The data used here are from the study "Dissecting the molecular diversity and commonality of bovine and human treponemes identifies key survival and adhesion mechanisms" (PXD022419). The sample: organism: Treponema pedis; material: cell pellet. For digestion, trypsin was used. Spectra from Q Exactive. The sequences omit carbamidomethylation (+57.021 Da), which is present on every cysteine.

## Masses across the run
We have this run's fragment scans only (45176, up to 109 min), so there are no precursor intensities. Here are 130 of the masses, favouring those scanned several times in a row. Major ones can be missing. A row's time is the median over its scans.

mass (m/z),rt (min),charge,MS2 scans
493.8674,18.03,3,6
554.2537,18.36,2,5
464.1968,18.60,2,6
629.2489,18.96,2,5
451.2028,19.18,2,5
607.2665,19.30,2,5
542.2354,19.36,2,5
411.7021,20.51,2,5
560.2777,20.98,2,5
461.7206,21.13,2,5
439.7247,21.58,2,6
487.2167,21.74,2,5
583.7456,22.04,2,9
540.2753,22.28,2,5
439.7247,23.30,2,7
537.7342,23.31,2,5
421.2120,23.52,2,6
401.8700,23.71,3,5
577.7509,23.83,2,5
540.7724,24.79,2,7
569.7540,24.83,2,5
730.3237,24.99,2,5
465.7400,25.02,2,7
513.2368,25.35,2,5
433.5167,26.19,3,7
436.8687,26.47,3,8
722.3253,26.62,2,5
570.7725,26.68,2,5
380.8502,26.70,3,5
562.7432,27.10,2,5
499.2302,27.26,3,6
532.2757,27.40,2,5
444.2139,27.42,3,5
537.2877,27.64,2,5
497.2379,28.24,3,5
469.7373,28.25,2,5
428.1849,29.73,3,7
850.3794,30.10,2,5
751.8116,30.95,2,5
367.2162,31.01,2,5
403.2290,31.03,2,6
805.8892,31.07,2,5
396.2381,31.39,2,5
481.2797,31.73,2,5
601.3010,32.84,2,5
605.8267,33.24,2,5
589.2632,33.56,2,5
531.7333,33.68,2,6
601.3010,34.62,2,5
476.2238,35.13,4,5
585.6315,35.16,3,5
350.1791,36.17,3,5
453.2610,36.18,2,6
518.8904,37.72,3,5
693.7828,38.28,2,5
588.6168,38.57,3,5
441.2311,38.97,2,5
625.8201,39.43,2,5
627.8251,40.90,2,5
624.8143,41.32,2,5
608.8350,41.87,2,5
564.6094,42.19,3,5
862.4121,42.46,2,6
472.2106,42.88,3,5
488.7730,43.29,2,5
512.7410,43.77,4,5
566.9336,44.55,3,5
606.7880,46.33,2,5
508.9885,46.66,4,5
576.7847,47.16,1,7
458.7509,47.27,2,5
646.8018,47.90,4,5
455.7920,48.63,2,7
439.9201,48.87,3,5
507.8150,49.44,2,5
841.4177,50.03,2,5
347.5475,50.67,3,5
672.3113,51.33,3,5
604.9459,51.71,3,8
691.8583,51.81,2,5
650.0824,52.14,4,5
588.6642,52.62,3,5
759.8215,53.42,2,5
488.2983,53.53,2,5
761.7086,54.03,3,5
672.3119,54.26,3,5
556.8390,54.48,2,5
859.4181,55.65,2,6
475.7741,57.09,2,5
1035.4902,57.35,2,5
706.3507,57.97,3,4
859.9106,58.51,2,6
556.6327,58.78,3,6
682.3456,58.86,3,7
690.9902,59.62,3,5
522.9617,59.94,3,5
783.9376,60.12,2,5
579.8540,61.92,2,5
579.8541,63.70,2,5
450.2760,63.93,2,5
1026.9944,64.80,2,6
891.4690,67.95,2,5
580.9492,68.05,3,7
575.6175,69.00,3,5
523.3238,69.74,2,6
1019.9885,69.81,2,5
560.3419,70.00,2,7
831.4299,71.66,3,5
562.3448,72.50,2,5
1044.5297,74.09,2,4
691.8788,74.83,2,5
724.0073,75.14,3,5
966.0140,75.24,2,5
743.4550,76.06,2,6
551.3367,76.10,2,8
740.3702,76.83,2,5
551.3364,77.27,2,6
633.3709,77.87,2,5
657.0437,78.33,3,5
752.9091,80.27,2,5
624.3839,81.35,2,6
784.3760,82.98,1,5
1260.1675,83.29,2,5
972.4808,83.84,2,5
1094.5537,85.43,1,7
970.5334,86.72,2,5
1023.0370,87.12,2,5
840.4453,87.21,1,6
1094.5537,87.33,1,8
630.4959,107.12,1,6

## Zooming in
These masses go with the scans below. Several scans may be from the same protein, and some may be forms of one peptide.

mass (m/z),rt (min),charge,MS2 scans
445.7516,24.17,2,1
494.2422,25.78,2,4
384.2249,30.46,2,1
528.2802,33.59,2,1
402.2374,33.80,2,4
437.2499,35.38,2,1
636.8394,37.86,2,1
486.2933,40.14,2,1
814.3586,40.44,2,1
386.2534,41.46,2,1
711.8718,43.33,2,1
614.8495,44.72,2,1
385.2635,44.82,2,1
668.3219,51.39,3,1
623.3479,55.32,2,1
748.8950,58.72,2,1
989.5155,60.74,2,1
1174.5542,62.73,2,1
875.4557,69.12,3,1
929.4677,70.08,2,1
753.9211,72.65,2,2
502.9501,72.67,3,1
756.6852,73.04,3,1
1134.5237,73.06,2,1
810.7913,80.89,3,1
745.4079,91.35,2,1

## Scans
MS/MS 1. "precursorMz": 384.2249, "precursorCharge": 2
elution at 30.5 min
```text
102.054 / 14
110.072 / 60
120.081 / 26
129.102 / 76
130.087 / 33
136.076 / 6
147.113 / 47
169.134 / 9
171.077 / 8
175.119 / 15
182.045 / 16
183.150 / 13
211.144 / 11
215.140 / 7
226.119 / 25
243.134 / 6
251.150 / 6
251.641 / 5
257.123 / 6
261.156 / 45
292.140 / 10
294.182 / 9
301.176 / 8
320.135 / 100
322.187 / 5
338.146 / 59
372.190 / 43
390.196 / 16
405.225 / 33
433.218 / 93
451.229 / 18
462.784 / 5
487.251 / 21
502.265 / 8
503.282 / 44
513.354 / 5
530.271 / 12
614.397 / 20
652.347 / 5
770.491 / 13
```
Leading candidate: unassigned

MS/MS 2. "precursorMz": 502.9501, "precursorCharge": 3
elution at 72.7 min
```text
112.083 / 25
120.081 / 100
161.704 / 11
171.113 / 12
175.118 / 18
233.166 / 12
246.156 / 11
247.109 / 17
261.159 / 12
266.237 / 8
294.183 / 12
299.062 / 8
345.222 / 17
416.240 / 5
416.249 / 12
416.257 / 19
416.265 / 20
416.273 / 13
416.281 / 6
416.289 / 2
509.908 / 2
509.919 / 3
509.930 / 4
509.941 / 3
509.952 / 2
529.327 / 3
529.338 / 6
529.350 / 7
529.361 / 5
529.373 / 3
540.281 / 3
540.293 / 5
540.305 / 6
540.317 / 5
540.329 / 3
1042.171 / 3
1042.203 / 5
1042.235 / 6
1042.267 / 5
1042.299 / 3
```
Leading candidate: QYPTLIDFLAVAR - 90%
From: Band 7 domain-containing protein (TPE_2353, S5ZQA0, Treponema pedis)
Peak labels: 120.08 immonium F, 171.11 internal AV, 175.12 y1, 233.17 internal FL-CO, 246.16 y2, 261.16 internal FL, 345.22 y3, 416.27 y4, 529.35 y5, 540.31 internal PTLID

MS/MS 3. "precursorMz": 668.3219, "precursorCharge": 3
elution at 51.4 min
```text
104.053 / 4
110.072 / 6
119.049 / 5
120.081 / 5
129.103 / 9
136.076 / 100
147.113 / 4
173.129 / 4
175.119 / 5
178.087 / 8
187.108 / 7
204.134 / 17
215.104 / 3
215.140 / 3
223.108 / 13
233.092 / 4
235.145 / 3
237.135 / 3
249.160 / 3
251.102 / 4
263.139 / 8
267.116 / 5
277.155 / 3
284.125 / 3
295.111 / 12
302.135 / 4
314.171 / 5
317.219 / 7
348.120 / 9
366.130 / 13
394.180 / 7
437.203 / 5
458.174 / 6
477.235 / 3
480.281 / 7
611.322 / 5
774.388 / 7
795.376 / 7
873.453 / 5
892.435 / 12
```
Leading candidate: SGGYYNKPIMPGEFTWR - 60%
From: Band 7 domain-containing protein (TPE_2353, S5ZQA0, Treponema pedis), if the peptide is right
Peak labels: 104.05 immonium M, 120.08 immonium F, 136.08 immonium Y, 175.12 y1, 284.13 internal PGE, 795.38 y6, 892.44 y7

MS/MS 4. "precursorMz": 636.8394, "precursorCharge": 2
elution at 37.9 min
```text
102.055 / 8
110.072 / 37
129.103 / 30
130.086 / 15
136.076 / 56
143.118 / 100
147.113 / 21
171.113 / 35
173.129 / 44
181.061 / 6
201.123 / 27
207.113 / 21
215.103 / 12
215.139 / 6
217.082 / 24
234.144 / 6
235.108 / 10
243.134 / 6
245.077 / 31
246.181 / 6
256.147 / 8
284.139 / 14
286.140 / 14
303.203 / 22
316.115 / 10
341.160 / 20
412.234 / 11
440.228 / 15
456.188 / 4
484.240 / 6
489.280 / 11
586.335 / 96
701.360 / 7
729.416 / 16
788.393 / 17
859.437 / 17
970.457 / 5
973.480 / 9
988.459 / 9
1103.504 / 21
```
Leading candidate: SLVDEPSAVEVK - 90%
From: RNA-binding protein KhpA (khpA, S6A223, Treponema pedis)
Peak labels: 102.06 immonium E, 129.10 y1-H2O, 130.09 y1-NH3, 147.11 y1, 173.13 a2, 201.12 b2, 246.18 y2, 729.42 y7, 973.48 y9
Likely co-fragmented peptide: AVDEASDPWGVK (2+), giving 171.11 b2, 286.14 b3, 303.20 y3, 489.28 y4, 586.34 y5, 701.36 y6, 788.39 y7, 859.44 y8, 1103.50 y10

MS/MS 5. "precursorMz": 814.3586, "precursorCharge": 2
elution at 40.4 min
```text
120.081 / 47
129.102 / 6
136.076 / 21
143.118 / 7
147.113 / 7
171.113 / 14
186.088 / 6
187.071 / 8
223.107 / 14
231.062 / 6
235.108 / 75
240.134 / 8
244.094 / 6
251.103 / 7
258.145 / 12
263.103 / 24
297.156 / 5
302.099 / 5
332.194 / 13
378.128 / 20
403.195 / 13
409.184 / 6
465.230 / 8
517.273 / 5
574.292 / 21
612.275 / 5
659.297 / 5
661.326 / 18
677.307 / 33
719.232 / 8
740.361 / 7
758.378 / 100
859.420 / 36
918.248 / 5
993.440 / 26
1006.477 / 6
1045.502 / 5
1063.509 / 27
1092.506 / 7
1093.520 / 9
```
Leading candidate: EGDGWKVVSSEM(+15.99)CK - 35%
From: Calcineurin-like phosphoesterase domain-containing protein (SAMN04487977_103290, A0A1H9EV13, Treponema bryantii), if the peptide is right
Peak labels: 129.10 y1-H2O, 147.11 y1, 187.07 b2, 302.10 b3, 1045.50 b10

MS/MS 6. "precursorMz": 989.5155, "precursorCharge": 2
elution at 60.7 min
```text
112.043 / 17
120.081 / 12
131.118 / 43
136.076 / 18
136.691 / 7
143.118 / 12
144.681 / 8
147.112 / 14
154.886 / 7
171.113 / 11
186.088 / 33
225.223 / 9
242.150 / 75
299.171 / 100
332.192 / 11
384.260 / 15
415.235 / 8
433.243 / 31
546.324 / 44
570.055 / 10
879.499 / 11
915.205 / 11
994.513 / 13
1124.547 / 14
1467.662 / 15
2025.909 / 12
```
Leading candidate: unidentified

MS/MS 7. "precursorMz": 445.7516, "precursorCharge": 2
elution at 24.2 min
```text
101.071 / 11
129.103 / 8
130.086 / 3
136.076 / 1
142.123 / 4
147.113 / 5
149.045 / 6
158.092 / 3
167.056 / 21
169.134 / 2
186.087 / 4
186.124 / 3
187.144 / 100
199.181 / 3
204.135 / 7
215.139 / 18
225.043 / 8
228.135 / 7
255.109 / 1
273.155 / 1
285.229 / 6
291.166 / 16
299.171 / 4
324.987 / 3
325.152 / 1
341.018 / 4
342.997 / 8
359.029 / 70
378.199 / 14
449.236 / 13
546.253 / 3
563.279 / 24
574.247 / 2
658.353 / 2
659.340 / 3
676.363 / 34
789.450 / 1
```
Leading candidate: TLLNASSGK - 99%
From: RNA-binding protein KhpA (khpA, S6A223, Treponema pedis)
Peak labels: 129.10 y1-H2O, 130.09 y1-NH3, 147.11 y1, 158.09 internal NA-CO, 186.09 internal NA, 186.12 y2-H2O, 187.14 a2, 204.14 y2, 215.14 b2, 228.14 internal LN, 273.16 y3-H2O, 291.17 y3, 299.17 internal LNA, 378.20 y4, 449.24 y5, 546.25 y6-NH3, 563.28 y6, 658.35 y7-H2O, 659.34 y7-NH3, 676.36 y7, 789.45 y8

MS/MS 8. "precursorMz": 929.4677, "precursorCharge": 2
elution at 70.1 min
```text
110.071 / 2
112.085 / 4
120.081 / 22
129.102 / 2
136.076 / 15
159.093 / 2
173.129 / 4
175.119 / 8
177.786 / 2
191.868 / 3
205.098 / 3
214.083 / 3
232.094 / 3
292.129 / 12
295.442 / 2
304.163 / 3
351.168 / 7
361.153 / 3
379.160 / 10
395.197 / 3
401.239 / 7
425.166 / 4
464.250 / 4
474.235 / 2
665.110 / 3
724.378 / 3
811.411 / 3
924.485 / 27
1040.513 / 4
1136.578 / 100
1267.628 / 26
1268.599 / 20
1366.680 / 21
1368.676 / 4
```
Leading candidate: LSSGFVMPDLSLYAAMR - 90%
From: Band 7 domain-containing protein (TPE_2353, S5ZQA0, Treponema pedis)
Peak labels: 120.08 immonium F, 136.08 immonium Y, 173.13 a2, 175.12 y1, 205.10 internal GF, 214.08 internal SSG-H2O, 232.09 internal SSG, 292.13 internal SGF, 304.16 internal GFV, 379.16 internal SSGF, 474.24 b5-H2O, 724.38 y6, 811.41 y7, 924.49 y8, 1136.58 y10, 1267.63 y11, 1366.68 y12

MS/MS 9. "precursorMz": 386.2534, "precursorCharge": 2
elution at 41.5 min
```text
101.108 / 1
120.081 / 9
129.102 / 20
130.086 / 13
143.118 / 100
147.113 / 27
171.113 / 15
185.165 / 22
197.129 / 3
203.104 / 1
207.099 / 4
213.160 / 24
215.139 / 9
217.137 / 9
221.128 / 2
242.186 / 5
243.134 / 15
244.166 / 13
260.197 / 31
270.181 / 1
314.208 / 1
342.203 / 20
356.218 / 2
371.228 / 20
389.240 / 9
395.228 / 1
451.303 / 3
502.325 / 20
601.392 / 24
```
Leading candidate: GIVLELK - 99%
From: RNA-binding protein KhpA (khpA, S6A223, Treponema pedis)
Peak labels: 101.11 immonium K, 129.10 y1-H2O, 130.09 y1-NH3, 143.12 a2, 147.11 y1, 171.11 b2, 185.17 internal IV-CO, 213.16 internal IV, 215.14 internal LE-CO, 242.19 a3, 243.13 internal LE, 260.20 y2, 270.18 b3, 342.20 internal VLE, 356.22 internal LEL, 371.23 y3-H2O, 389.24 y3, 502.33 y4, 601.39 y5

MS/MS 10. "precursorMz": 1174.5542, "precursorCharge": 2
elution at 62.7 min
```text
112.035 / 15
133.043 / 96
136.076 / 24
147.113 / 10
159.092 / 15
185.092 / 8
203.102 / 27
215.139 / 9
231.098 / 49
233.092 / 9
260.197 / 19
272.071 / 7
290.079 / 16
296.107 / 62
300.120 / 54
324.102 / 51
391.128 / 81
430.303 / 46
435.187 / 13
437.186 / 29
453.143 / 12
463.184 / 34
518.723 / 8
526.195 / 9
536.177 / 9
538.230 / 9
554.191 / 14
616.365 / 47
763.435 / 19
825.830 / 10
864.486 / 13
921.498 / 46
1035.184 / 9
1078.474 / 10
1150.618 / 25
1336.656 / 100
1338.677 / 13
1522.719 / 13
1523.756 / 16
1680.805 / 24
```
Leading candidate: unassigned

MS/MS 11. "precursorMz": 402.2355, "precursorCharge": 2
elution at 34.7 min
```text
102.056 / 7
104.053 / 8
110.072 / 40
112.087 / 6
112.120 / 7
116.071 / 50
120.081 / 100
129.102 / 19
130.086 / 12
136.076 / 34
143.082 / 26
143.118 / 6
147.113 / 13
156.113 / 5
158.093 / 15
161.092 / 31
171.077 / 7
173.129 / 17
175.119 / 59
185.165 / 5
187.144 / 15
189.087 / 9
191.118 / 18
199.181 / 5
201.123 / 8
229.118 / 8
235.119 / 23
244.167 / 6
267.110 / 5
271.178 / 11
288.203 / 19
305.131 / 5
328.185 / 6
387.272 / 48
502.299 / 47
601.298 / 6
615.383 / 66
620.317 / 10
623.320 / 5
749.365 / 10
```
Leading candidate: STLDVLR - 99%
From: 1-deoxy-D-xylulose 5-phosphate reductoisomerase (dxr, S5ZW97, Treponema pedis)
Peak labels: 112.09 immonium R-NH3, 158.09 y1-NH3, 161.09 a2, 171.08 b2-H2O, 175.12 y1, 189.09 b2, 271.18 y2-NH3, 288.20 y2, 328.19 internal LDV, 387.27 y3, 502.30 y4, 615.38 y5

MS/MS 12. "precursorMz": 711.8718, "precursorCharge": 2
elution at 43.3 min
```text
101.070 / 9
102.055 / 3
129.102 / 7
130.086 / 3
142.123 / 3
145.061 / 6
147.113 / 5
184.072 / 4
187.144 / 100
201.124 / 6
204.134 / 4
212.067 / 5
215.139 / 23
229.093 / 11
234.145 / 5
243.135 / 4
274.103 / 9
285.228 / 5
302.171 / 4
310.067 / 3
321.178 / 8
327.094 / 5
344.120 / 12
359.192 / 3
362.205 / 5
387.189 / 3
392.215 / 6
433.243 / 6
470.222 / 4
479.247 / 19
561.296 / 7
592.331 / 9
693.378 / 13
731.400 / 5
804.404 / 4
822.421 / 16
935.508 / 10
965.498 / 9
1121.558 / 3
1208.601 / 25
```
Leading candidate: TLSGEIETLSASSK - 99%
From: Methyl-accepting chemotaxis protein (HMPREF9195_00600, A0AA87TFU6, Treponema medium)
Peak labels: 102.06 immonium E, 129.10 y1-H2O, 130.09 y1-NH3, 145.06 internal SG, 147.11 y1, 187.14 a2, 201.12 internal LS, 215.14 b2, 234.15 y2, 243.14 internal EI, 274.10 internal SGE, 302.17 b3, 321.18 y3, 359.19 b4, 387.19 internal LSGE, 392.22 y4, 470.22 b5-H2O, 479.25 y5, 592.33 y6, 693.38 y7, 804.40 y8-H2O, 822.42 y8, 935.51 y9, 1208.60 y12
Likely co-fragmented peptide: NNDISFGLGAAGTGK (2+), giving 204.13 y2, 229.09 b2, 344.12 b3, 362.21 y4, 433.24 y5, 561.30 y7, 731.40 y9

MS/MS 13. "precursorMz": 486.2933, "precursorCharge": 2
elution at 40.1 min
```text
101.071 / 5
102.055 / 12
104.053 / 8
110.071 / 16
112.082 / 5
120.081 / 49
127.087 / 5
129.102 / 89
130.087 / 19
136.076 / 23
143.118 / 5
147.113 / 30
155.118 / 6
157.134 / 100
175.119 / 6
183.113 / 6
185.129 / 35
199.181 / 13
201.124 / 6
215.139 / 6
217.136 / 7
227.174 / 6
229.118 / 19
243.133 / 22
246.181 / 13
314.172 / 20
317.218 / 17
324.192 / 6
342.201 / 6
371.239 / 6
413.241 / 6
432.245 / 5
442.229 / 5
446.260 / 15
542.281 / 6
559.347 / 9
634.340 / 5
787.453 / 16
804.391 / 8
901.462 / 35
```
Leading candidate: ALEVIEAVK - 99%
From: 1-deoxy-D-xylulose 5-phosphate reductoisomerase (dxr, S5ZW97, Treponema pedis)
Peak labels: 102.06 immonium E, 129.10 y1-H2O, 130.09 y1-NH3, 147.11 y1, 157.13 a2, 185.13 b2, 201.12 internal EV-CO, 215.14 internal LE-CO, 229.12 internal EV, 243.13 internal LE, 246.18 y2, 314.17 b3, 317.22 y3, 324.19 internal LEV-H2O, 342.20 internal LEV, 413.24 b4, 446.26 y4, 559.35 y5, 787.45 y7

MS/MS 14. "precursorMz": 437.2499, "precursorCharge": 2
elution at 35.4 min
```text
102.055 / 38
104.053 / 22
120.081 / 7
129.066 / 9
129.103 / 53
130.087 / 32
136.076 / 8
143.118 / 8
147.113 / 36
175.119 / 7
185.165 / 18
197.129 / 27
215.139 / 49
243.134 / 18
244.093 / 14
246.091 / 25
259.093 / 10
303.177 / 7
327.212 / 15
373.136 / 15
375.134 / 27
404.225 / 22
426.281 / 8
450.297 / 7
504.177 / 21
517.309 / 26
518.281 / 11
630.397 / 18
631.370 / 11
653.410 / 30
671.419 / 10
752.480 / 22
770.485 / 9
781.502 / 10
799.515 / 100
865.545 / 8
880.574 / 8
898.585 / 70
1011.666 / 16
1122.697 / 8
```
Leading candidate: EIIEEIK - 35%; or EILEEIK - 10%; or EIIEELK - 10%
From: DNA topoisomerase 1 (topA, A0A7W8G820, Treponema ruminis), if the peptide is right
Peak labels (top candidate): 102.06 a1, 129.10 y1-H2O, 130.09 y1-NH3, 147.11 y1, 215.14 a2, 243.13 b2, 518.28 y4, 631.37 y5
Likely co-fragmented peptide: MNEEVEIVGIRPTKK (4+), giving 246.09 b2, 375.13 b3, 504.18 b4, 799.52 y7, 898.59 y8, 1011.67 y9

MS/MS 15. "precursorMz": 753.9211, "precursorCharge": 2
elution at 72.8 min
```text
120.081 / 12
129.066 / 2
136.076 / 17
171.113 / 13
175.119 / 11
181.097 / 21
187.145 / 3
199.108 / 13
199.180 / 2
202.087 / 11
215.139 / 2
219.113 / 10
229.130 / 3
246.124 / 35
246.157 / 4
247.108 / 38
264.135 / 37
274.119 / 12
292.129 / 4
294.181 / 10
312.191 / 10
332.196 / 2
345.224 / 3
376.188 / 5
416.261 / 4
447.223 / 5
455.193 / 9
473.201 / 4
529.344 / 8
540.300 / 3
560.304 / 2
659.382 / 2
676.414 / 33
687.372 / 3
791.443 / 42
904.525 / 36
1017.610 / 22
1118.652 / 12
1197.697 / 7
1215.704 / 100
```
Same neutral mass as scan 2, at another charge and at about the same time. The peaks in common include scan 2's y1, y2, y3, y4 and y5.
Leading candidate: QYPTLIDFLAVAR - 99%
From: Band 7 domain-containing protein (TPE_2353, S5ZQA0, Treponema pedis)
Peak labels: 120.08 immonium F, 136.08 immonium Y, 171.11 internal AV, 175.12 y1, 181.10 internal PT-H2O, 187.15 internal TL-CO, 199.11 internal PT, 215.14 internal TL, 229.13 y2-NH3, 246.16 y2, 264.14 a2, 274.12 b2-H2O, 292.13 b2, 294.18 internal PTL-H2O, 312.19 internal PTL, 332.20 internal FLA, 345.22 y3, 376.19 internal IDF, 416.26 y4, 447.22 internal DFLA, 473.20 b4-NH3, 529.34 y5, 540.30 internal PTLID, 659.38 y6-NH3, 676.41 y6, 687.37 internal PTLIDF, 791.44 y7, 904.53 y8, 1017.61 y9, 1118.65 y10, 1197.70 y11-H2O, 1215.70 y11

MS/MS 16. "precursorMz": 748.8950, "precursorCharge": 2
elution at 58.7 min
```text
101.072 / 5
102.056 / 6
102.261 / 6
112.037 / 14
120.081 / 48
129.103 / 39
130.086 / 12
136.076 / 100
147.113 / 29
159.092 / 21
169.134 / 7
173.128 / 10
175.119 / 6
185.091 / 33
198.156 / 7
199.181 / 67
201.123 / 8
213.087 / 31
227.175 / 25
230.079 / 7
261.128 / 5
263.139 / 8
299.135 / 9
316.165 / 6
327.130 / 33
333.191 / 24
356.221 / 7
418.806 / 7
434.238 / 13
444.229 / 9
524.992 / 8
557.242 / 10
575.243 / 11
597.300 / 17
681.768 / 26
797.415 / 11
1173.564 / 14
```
Leading candidate: ILPDNFTVYTWK - 99%
From: Lipoprotein releasing system, permease (TPE_1968, S5ZP96, Treponema pedis)
Peak labels: 120.08 immonium F, 129.10 y1-H2O, 130.09 y1-NH3, 136.08 immonium Y, 147.11 y1, 159.09 immonium W, 173.13 internal TV-CO, 185.09 internal PD-CO, 199.18 a2, 201.12 internal TV, 213.09 internal PD, 227.18 b2, 230.08 internal DN, 263.14 internal VY, 316.17 y2-NH3, 327.13 internal PDN, 333.19 y2, 434.24 y3, 575.24 internal PDNFT, 597.30 y4, 797.42 y6, 1173.56 y9

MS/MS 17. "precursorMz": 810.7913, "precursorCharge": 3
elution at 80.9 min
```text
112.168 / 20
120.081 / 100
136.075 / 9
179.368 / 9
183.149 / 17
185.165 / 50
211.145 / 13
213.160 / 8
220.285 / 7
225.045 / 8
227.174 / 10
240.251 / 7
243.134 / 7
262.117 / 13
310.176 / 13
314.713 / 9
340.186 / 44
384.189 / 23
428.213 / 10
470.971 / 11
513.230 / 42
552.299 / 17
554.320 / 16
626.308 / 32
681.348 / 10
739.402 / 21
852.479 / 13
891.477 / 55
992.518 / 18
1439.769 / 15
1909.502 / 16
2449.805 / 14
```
Leading candidate: LVPTNAEILIFNLTPLEIEYK - 90%
From: Band 7 domain-containing protein (TPE_2353, S5ZQA0, Treponema pedis)
Peak labels: 120.08 immonium F, 136.08 immonium Y, 183.15 internal PL-CO, 185.17 a2, 211.15 internal PL, 213.16 b2, 227.17 internal IL, 243.13 internal EI, 262.12 internal FN, 310.18 y2, 340.19 internal PLE, 384.19 internal PTNA, 428.21 internal NAEI, 513.23 internal PTNAE, 552.30 y4, 626.31 internal PTNAEI, 681.35 y5, 891.48 y7, 992.52 y8

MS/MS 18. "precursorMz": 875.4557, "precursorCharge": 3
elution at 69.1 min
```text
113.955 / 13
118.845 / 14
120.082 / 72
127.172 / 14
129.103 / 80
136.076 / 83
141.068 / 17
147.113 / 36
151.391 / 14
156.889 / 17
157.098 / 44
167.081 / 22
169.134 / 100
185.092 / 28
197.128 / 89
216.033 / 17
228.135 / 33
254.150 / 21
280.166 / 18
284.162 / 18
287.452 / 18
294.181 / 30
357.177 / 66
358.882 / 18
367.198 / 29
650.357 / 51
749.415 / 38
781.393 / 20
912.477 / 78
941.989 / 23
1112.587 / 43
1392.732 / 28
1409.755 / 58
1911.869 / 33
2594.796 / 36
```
Leading candidate: none found

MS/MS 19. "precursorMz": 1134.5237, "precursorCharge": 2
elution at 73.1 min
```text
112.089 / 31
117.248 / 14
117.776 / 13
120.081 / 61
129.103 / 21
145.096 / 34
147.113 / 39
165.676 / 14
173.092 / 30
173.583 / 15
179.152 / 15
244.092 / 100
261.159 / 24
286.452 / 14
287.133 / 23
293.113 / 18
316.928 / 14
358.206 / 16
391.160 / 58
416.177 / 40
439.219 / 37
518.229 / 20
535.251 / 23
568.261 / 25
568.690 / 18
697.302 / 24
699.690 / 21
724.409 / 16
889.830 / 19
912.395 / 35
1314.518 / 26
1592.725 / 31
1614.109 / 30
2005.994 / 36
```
Leading candidate: TANEFIEYFIQNTEEYEK - 99%
From: Band 7 domain-containing protein (TPE_2353, S5ZQA0, Treponema pedis)
Peak labels: 120.08 immonium F, 129.10 y1-H2O, 145.10 a2, 147.11 y1, 173.09 b2, 287.13 b3, 391.16 internal NEF, 416.18 b4, 439.22 y3, 568.26 y4, 697.30 y5, 912.40 y7

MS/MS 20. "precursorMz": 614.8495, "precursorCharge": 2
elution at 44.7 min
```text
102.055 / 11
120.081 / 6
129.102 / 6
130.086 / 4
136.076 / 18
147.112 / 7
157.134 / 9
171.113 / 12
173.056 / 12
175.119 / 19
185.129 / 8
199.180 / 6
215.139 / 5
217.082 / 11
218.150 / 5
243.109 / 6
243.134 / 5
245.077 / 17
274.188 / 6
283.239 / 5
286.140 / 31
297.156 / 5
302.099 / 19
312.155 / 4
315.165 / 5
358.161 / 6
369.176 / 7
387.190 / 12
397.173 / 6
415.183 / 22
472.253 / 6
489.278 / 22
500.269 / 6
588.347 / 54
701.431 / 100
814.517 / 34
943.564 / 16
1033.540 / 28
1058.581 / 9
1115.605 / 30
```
Leading candidate: LGDEIIVNTVR - 99%
From: Band 7 domain-containing protein (TPE_2353, S5ZQA0, Treponema pedis)
Peak labels: 102.06 immonium E, 171.11 b2, 173.06 internal GD, 175.12 y1, 215.14 internal EI-CO, 217.08 internal DE-CO, 243.13 internal EI, 245.08 internal DE, 274.19 y2, 286.14 b3, 297.16 internal VNT-H2O, 302.10 internal GDE, 315.17 internal VNT, 358.16 internal DEI, 387.19 a4, 397.17 b4-H2O, 415.18 b4, 472.25 y4-NH3, 489.28 y4, 588.35 y5, 701.43 y6, 814.52 y7, 943.56 y8, 1058.58 y9, 1115.61 y10

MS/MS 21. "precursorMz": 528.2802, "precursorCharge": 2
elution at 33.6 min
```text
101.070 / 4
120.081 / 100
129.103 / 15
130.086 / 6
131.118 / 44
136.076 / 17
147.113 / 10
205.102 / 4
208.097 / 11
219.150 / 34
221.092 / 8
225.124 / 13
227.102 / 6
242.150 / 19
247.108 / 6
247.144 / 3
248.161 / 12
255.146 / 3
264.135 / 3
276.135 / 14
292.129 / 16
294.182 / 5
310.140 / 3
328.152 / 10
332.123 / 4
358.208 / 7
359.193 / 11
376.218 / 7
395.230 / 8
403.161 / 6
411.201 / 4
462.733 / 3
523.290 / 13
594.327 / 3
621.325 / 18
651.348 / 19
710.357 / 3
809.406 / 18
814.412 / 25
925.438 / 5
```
Leading candidate: LQYGAFQTK - 99%
From: Band 7 domain-containing protein (TPE_2353, S5ZQA0, Treponema pedis)
Peak labels: 101.07 immonium Q, 120.08 immonium F, 129.10 y1-H2O, 130.09 y1-NH3, 136.08 immonium Y, 147.11 y1, 221.09 internal YG, 225.12 b2-NH3, 242.15 b2, 248.16 y2, 264.14 internal QY-CO, 276.14 internal FQ, 292.13 internal QY, 358.21 y3-H2O, 359.19 y3-NH3, 376.22 y3, 462.73 y8-H2O 2+, 523.29 y4, 594.33 y5, 651.35 y6, 814.41 y7, 925.44 y8-NH3

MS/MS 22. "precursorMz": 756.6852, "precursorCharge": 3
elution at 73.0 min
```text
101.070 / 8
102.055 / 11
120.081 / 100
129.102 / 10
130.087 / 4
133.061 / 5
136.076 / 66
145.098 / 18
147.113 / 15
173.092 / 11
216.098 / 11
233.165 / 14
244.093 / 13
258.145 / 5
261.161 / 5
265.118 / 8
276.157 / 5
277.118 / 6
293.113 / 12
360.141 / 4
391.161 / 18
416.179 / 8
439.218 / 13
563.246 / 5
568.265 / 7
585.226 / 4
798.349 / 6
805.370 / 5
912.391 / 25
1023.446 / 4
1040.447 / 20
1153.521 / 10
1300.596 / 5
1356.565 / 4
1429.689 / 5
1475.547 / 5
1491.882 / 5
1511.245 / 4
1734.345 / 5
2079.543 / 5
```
Same neutral mass as scan 19, at another charge and at about the same time. Shared peaks include that scan's b2, b4, y1, y3, y4 and y7.
Leading candidate: TANEFIEYFIQNTEEYEK - 99%
From: Band 7 domain-containing protein (TPE_2353, S5ZQA0, Treponema pedis)
Peak labels: 101.07 immonium Q, 102.06 immonium E, 120.08 immonium F, 129.10 y1-H2O, 130.09 y1-NH3, 136.08 immonium Y, 145.10 a2, 147.11 y1, 173.09 b2, 216.10 internal NT, 233.17 internal FI-CO, 244.09 internal NE, 258.15 y2-H2O, 261.16 internal FI, 265.12 internal EY-CO, 276.16 y2, 277.12 internal EF, 293.11 internal EY, 360.14 internal TEE, 391.16 y6-NH3 2+, 416.18 b4, 439.22 y3, 563.25 b5, 568.27 y4, 798.35 y6, 805.37 b7, 912.39 y7, 1040.45 y8, 1153.52 y9, 1300.60 y10

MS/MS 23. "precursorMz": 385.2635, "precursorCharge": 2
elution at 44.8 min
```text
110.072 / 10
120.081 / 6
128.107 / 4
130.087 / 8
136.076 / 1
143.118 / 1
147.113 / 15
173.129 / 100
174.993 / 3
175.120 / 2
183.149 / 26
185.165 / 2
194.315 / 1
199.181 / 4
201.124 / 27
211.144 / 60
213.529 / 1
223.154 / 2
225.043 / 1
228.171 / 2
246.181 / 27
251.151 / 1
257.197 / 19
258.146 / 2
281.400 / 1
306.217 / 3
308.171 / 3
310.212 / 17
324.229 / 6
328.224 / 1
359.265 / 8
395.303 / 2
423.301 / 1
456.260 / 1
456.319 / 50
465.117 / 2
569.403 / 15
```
Leading candidate: SLIPLVK - 95%
From: Band 7 domain-containing protein (TPE_2353, S5ZQA0, Treponema pedis)
Peak labels: 130.09 y1-NH3, 147.11 y1, 173.13 a2, 183.15 internal IP-CO, 201.12 b2, 211.14 internal IP, 228.17 y2-H2O, 246.18 y2, 310.21 internal PLV, 324.23 internal LIP, 359.27 y3, 456.32 y4, 569.40 y5

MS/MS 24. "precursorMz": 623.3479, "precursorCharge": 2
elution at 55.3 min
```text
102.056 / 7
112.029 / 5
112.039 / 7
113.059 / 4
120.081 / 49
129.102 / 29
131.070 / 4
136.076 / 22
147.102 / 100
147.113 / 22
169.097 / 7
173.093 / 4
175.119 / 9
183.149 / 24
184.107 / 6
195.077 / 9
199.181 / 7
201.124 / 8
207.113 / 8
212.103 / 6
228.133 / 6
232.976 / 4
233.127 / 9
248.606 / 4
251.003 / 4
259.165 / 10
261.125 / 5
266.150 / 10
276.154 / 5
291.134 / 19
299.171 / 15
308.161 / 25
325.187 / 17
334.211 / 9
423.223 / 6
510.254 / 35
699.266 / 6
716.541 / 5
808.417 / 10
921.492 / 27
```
Leading candidate: NPILNALSFEK - 99%
From: 1-deoxy-D-xylulose 5-phosphate reductoisomerase (dxr, S5ZW97, Treponema pedis)
Peak labels: 102.06 immonium E, 120.08 immonium F, 129.10 y1-H2O, 147.11 y1, 184.11 a2, 195.08 b2-NH3, 212.10 b2, 276.15 y2, 299.17 internal LNA, 308.16 b3-NH3, 325.19 b3, 423.22 y3, 510.25 y4, 808.42 y7

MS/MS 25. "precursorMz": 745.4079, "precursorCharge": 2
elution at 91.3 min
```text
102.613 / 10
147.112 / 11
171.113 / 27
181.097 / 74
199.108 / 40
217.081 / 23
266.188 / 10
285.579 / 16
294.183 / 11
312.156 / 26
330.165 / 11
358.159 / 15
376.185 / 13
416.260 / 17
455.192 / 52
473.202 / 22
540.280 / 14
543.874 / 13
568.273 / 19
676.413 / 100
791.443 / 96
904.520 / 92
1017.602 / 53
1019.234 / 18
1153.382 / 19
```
Against scan 15, this peptide measures about 17.03 Da lighter. The peaks in common include scan 15's y4, y6, y7, y8 and y9.
Leading candidate: (-17.03)-QYPTLIDFLAVAR - 90%
From: Band 7 domain-containing protein (TPE_2353, S5ZQA0, Treponema pedis)
Peak labels: 171.11 internal AV, 181.10 internal PT-H2O, 199.11 internal PT, 376.19 internal IDF, 416.26 y4, 455.19 b4-H2O, 473.20 b4, 568.27 b5-H2O, 676.41 y6, 791.44 y7, 904.52 y8, 1017.60 y9

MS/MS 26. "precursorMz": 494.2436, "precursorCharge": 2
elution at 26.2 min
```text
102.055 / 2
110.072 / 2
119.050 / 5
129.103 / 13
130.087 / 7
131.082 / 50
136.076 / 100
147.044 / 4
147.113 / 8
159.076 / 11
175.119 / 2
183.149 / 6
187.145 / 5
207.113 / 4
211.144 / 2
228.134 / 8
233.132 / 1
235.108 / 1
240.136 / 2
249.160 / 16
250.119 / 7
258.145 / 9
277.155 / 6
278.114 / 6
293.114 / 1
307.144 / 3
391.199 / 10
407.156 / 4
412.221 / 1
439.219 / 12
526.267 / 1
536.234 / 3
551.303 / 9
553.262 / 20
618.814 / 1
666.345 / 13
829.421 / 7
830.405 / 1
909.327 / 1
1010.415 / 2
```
Leading candidate: SAYINYEK - 99%
From: Band 7 domain-containing protein (TPE_2353, S5ZQA0, Treponema pedis)
Peak labels: 102.06 immonium E, 129.10 y1-H2O, 130.09 y1-NH3, 131.08 a2, 136.08 immonium Y, 147.11 y1, 159.08 b2, 207.11 internal AY-CO, 228.13 internal IN, 235.11 internal AY, 249.16 internal YI-CO, 250.12 internal NY-CO, 258.15 y2-H2O, 277.16 internal YI, 278.11 internal NY, 293.11 internal YE, 391.20 internal YIN, 407.16 internal NYE, 439.22 y3, 536.23 y4-NH3, 553.26 y4, 666.35 y5

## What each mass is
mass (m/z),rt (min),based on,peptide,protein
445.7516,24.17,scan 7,TLLNASSGK,khpA
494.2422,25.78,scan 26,SAYINYEK,Band 7 domain-containing protein (S5ZQA0)
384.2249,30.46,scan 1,no label,-
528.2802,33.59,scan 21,LQYGAFQTK,Band 7 domain-containing protein (S5ZQA0)
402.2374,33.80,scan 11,STLDVLR,dxr
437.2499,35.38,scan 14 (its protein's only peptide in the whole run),EIIEEIK (only a guess),"topA, if the peptide is right (rests on one peptide)"
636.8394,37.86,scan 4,SLVDEPSAVEVK,khpA
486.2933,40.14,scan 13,ALEVIEAVK,dxr
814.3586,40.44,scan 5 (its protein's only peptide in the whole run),EGDGWKVVSSEM(+15.99)CK (only a guess),"Calcineurin-like phosphoesterase domain-containing protein (A0A1H9EV13), if the peptide is right (rests on one peptide)"
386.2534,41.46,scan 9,GIVLELK,khpA
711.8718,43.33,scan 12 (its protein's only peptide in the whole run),TLSGEIETLSASSK,Methyl-accepting chemotaxis protein (A0AA87TFU6) (rests on one peptide)
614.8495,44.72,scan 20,LGDEIIVNTVR,Band 7 domain-containing protein (S5ZQA0)
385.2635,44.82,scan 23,SLIPLVK,Band 7 domain-containing protein (S5ZQA0)
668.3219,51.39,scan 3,SGGYYNKPIMPGEFTWR (uncertain),"Band 7 domain-containing protein (S5ZQA0), if the peptide is right"
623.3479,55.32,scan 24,NPILNALSFEK,dxr
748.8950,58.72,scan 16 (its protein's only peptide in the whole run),ILPDNFTVYTWK,"Lipoprotein releasing system, permease (S5ZP96) (rests on one peptide)"
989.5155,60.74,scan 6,no label,-
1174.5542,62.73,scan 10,no label,-
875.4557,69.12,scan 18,no label,-
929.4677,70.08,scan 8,LSSGFVMPDLSLYAAMR,Band 7 domain-containing protein (S5ZQA0)
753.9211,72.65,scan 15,QYPTLIDFLAVAR,Band 7 domain-containing protein (S5ZQA0)
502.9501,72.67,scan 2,QYPTLIDFLAVAR,Band 7 domain-containing protein (S5ZQA0)
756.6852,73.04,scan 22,TANEFIEYFIQNTEEYEK,Band 7 domain-containing protein (S5ZQA0)
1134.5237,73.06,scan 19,TANEFIEYFIQNTEEYEK,Band 7 domain-containing protein (S5ZQA0)
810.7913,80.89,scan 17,LVPTNAEILIFNLTPLEIEYK,Band 7 domain-containing protein (S5ZQA0)
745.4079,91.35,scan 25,(-17.03)-QYPTLIDFLAVAR,Band 7 domain-containing protein (S5ZQA0)

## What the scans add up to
- Scans 2, 8, 15, 17, 19, 20, 21, 22, 23, 25 and 26: 8 peptides of Band 7 domain-containing protein (TPE_2353, S5ZQA0, Treponema pedis). These scans cover residues 64-84, 121-127, 152-169, 172-180, 189-224 and 260-272 of its 295 residues. Scan 3 may belong here too.
- Scans 4, 7 and 9: 3 peptides of RNA-binding protein KhpA (khpA, S6A223, Treponema pedis). These scans cover residues 12-23, 30-36 and 58-66 of its 77 residues.
- Scans 11, 13 and 24: 3 peptides of 1-deoxy-D-xylulose 5-phosphate reductoisomerase (dxr, S5ZW97, Treponema pedis). These scans cover residues 20-26, 203-211 and 252-262 of its 371 residues.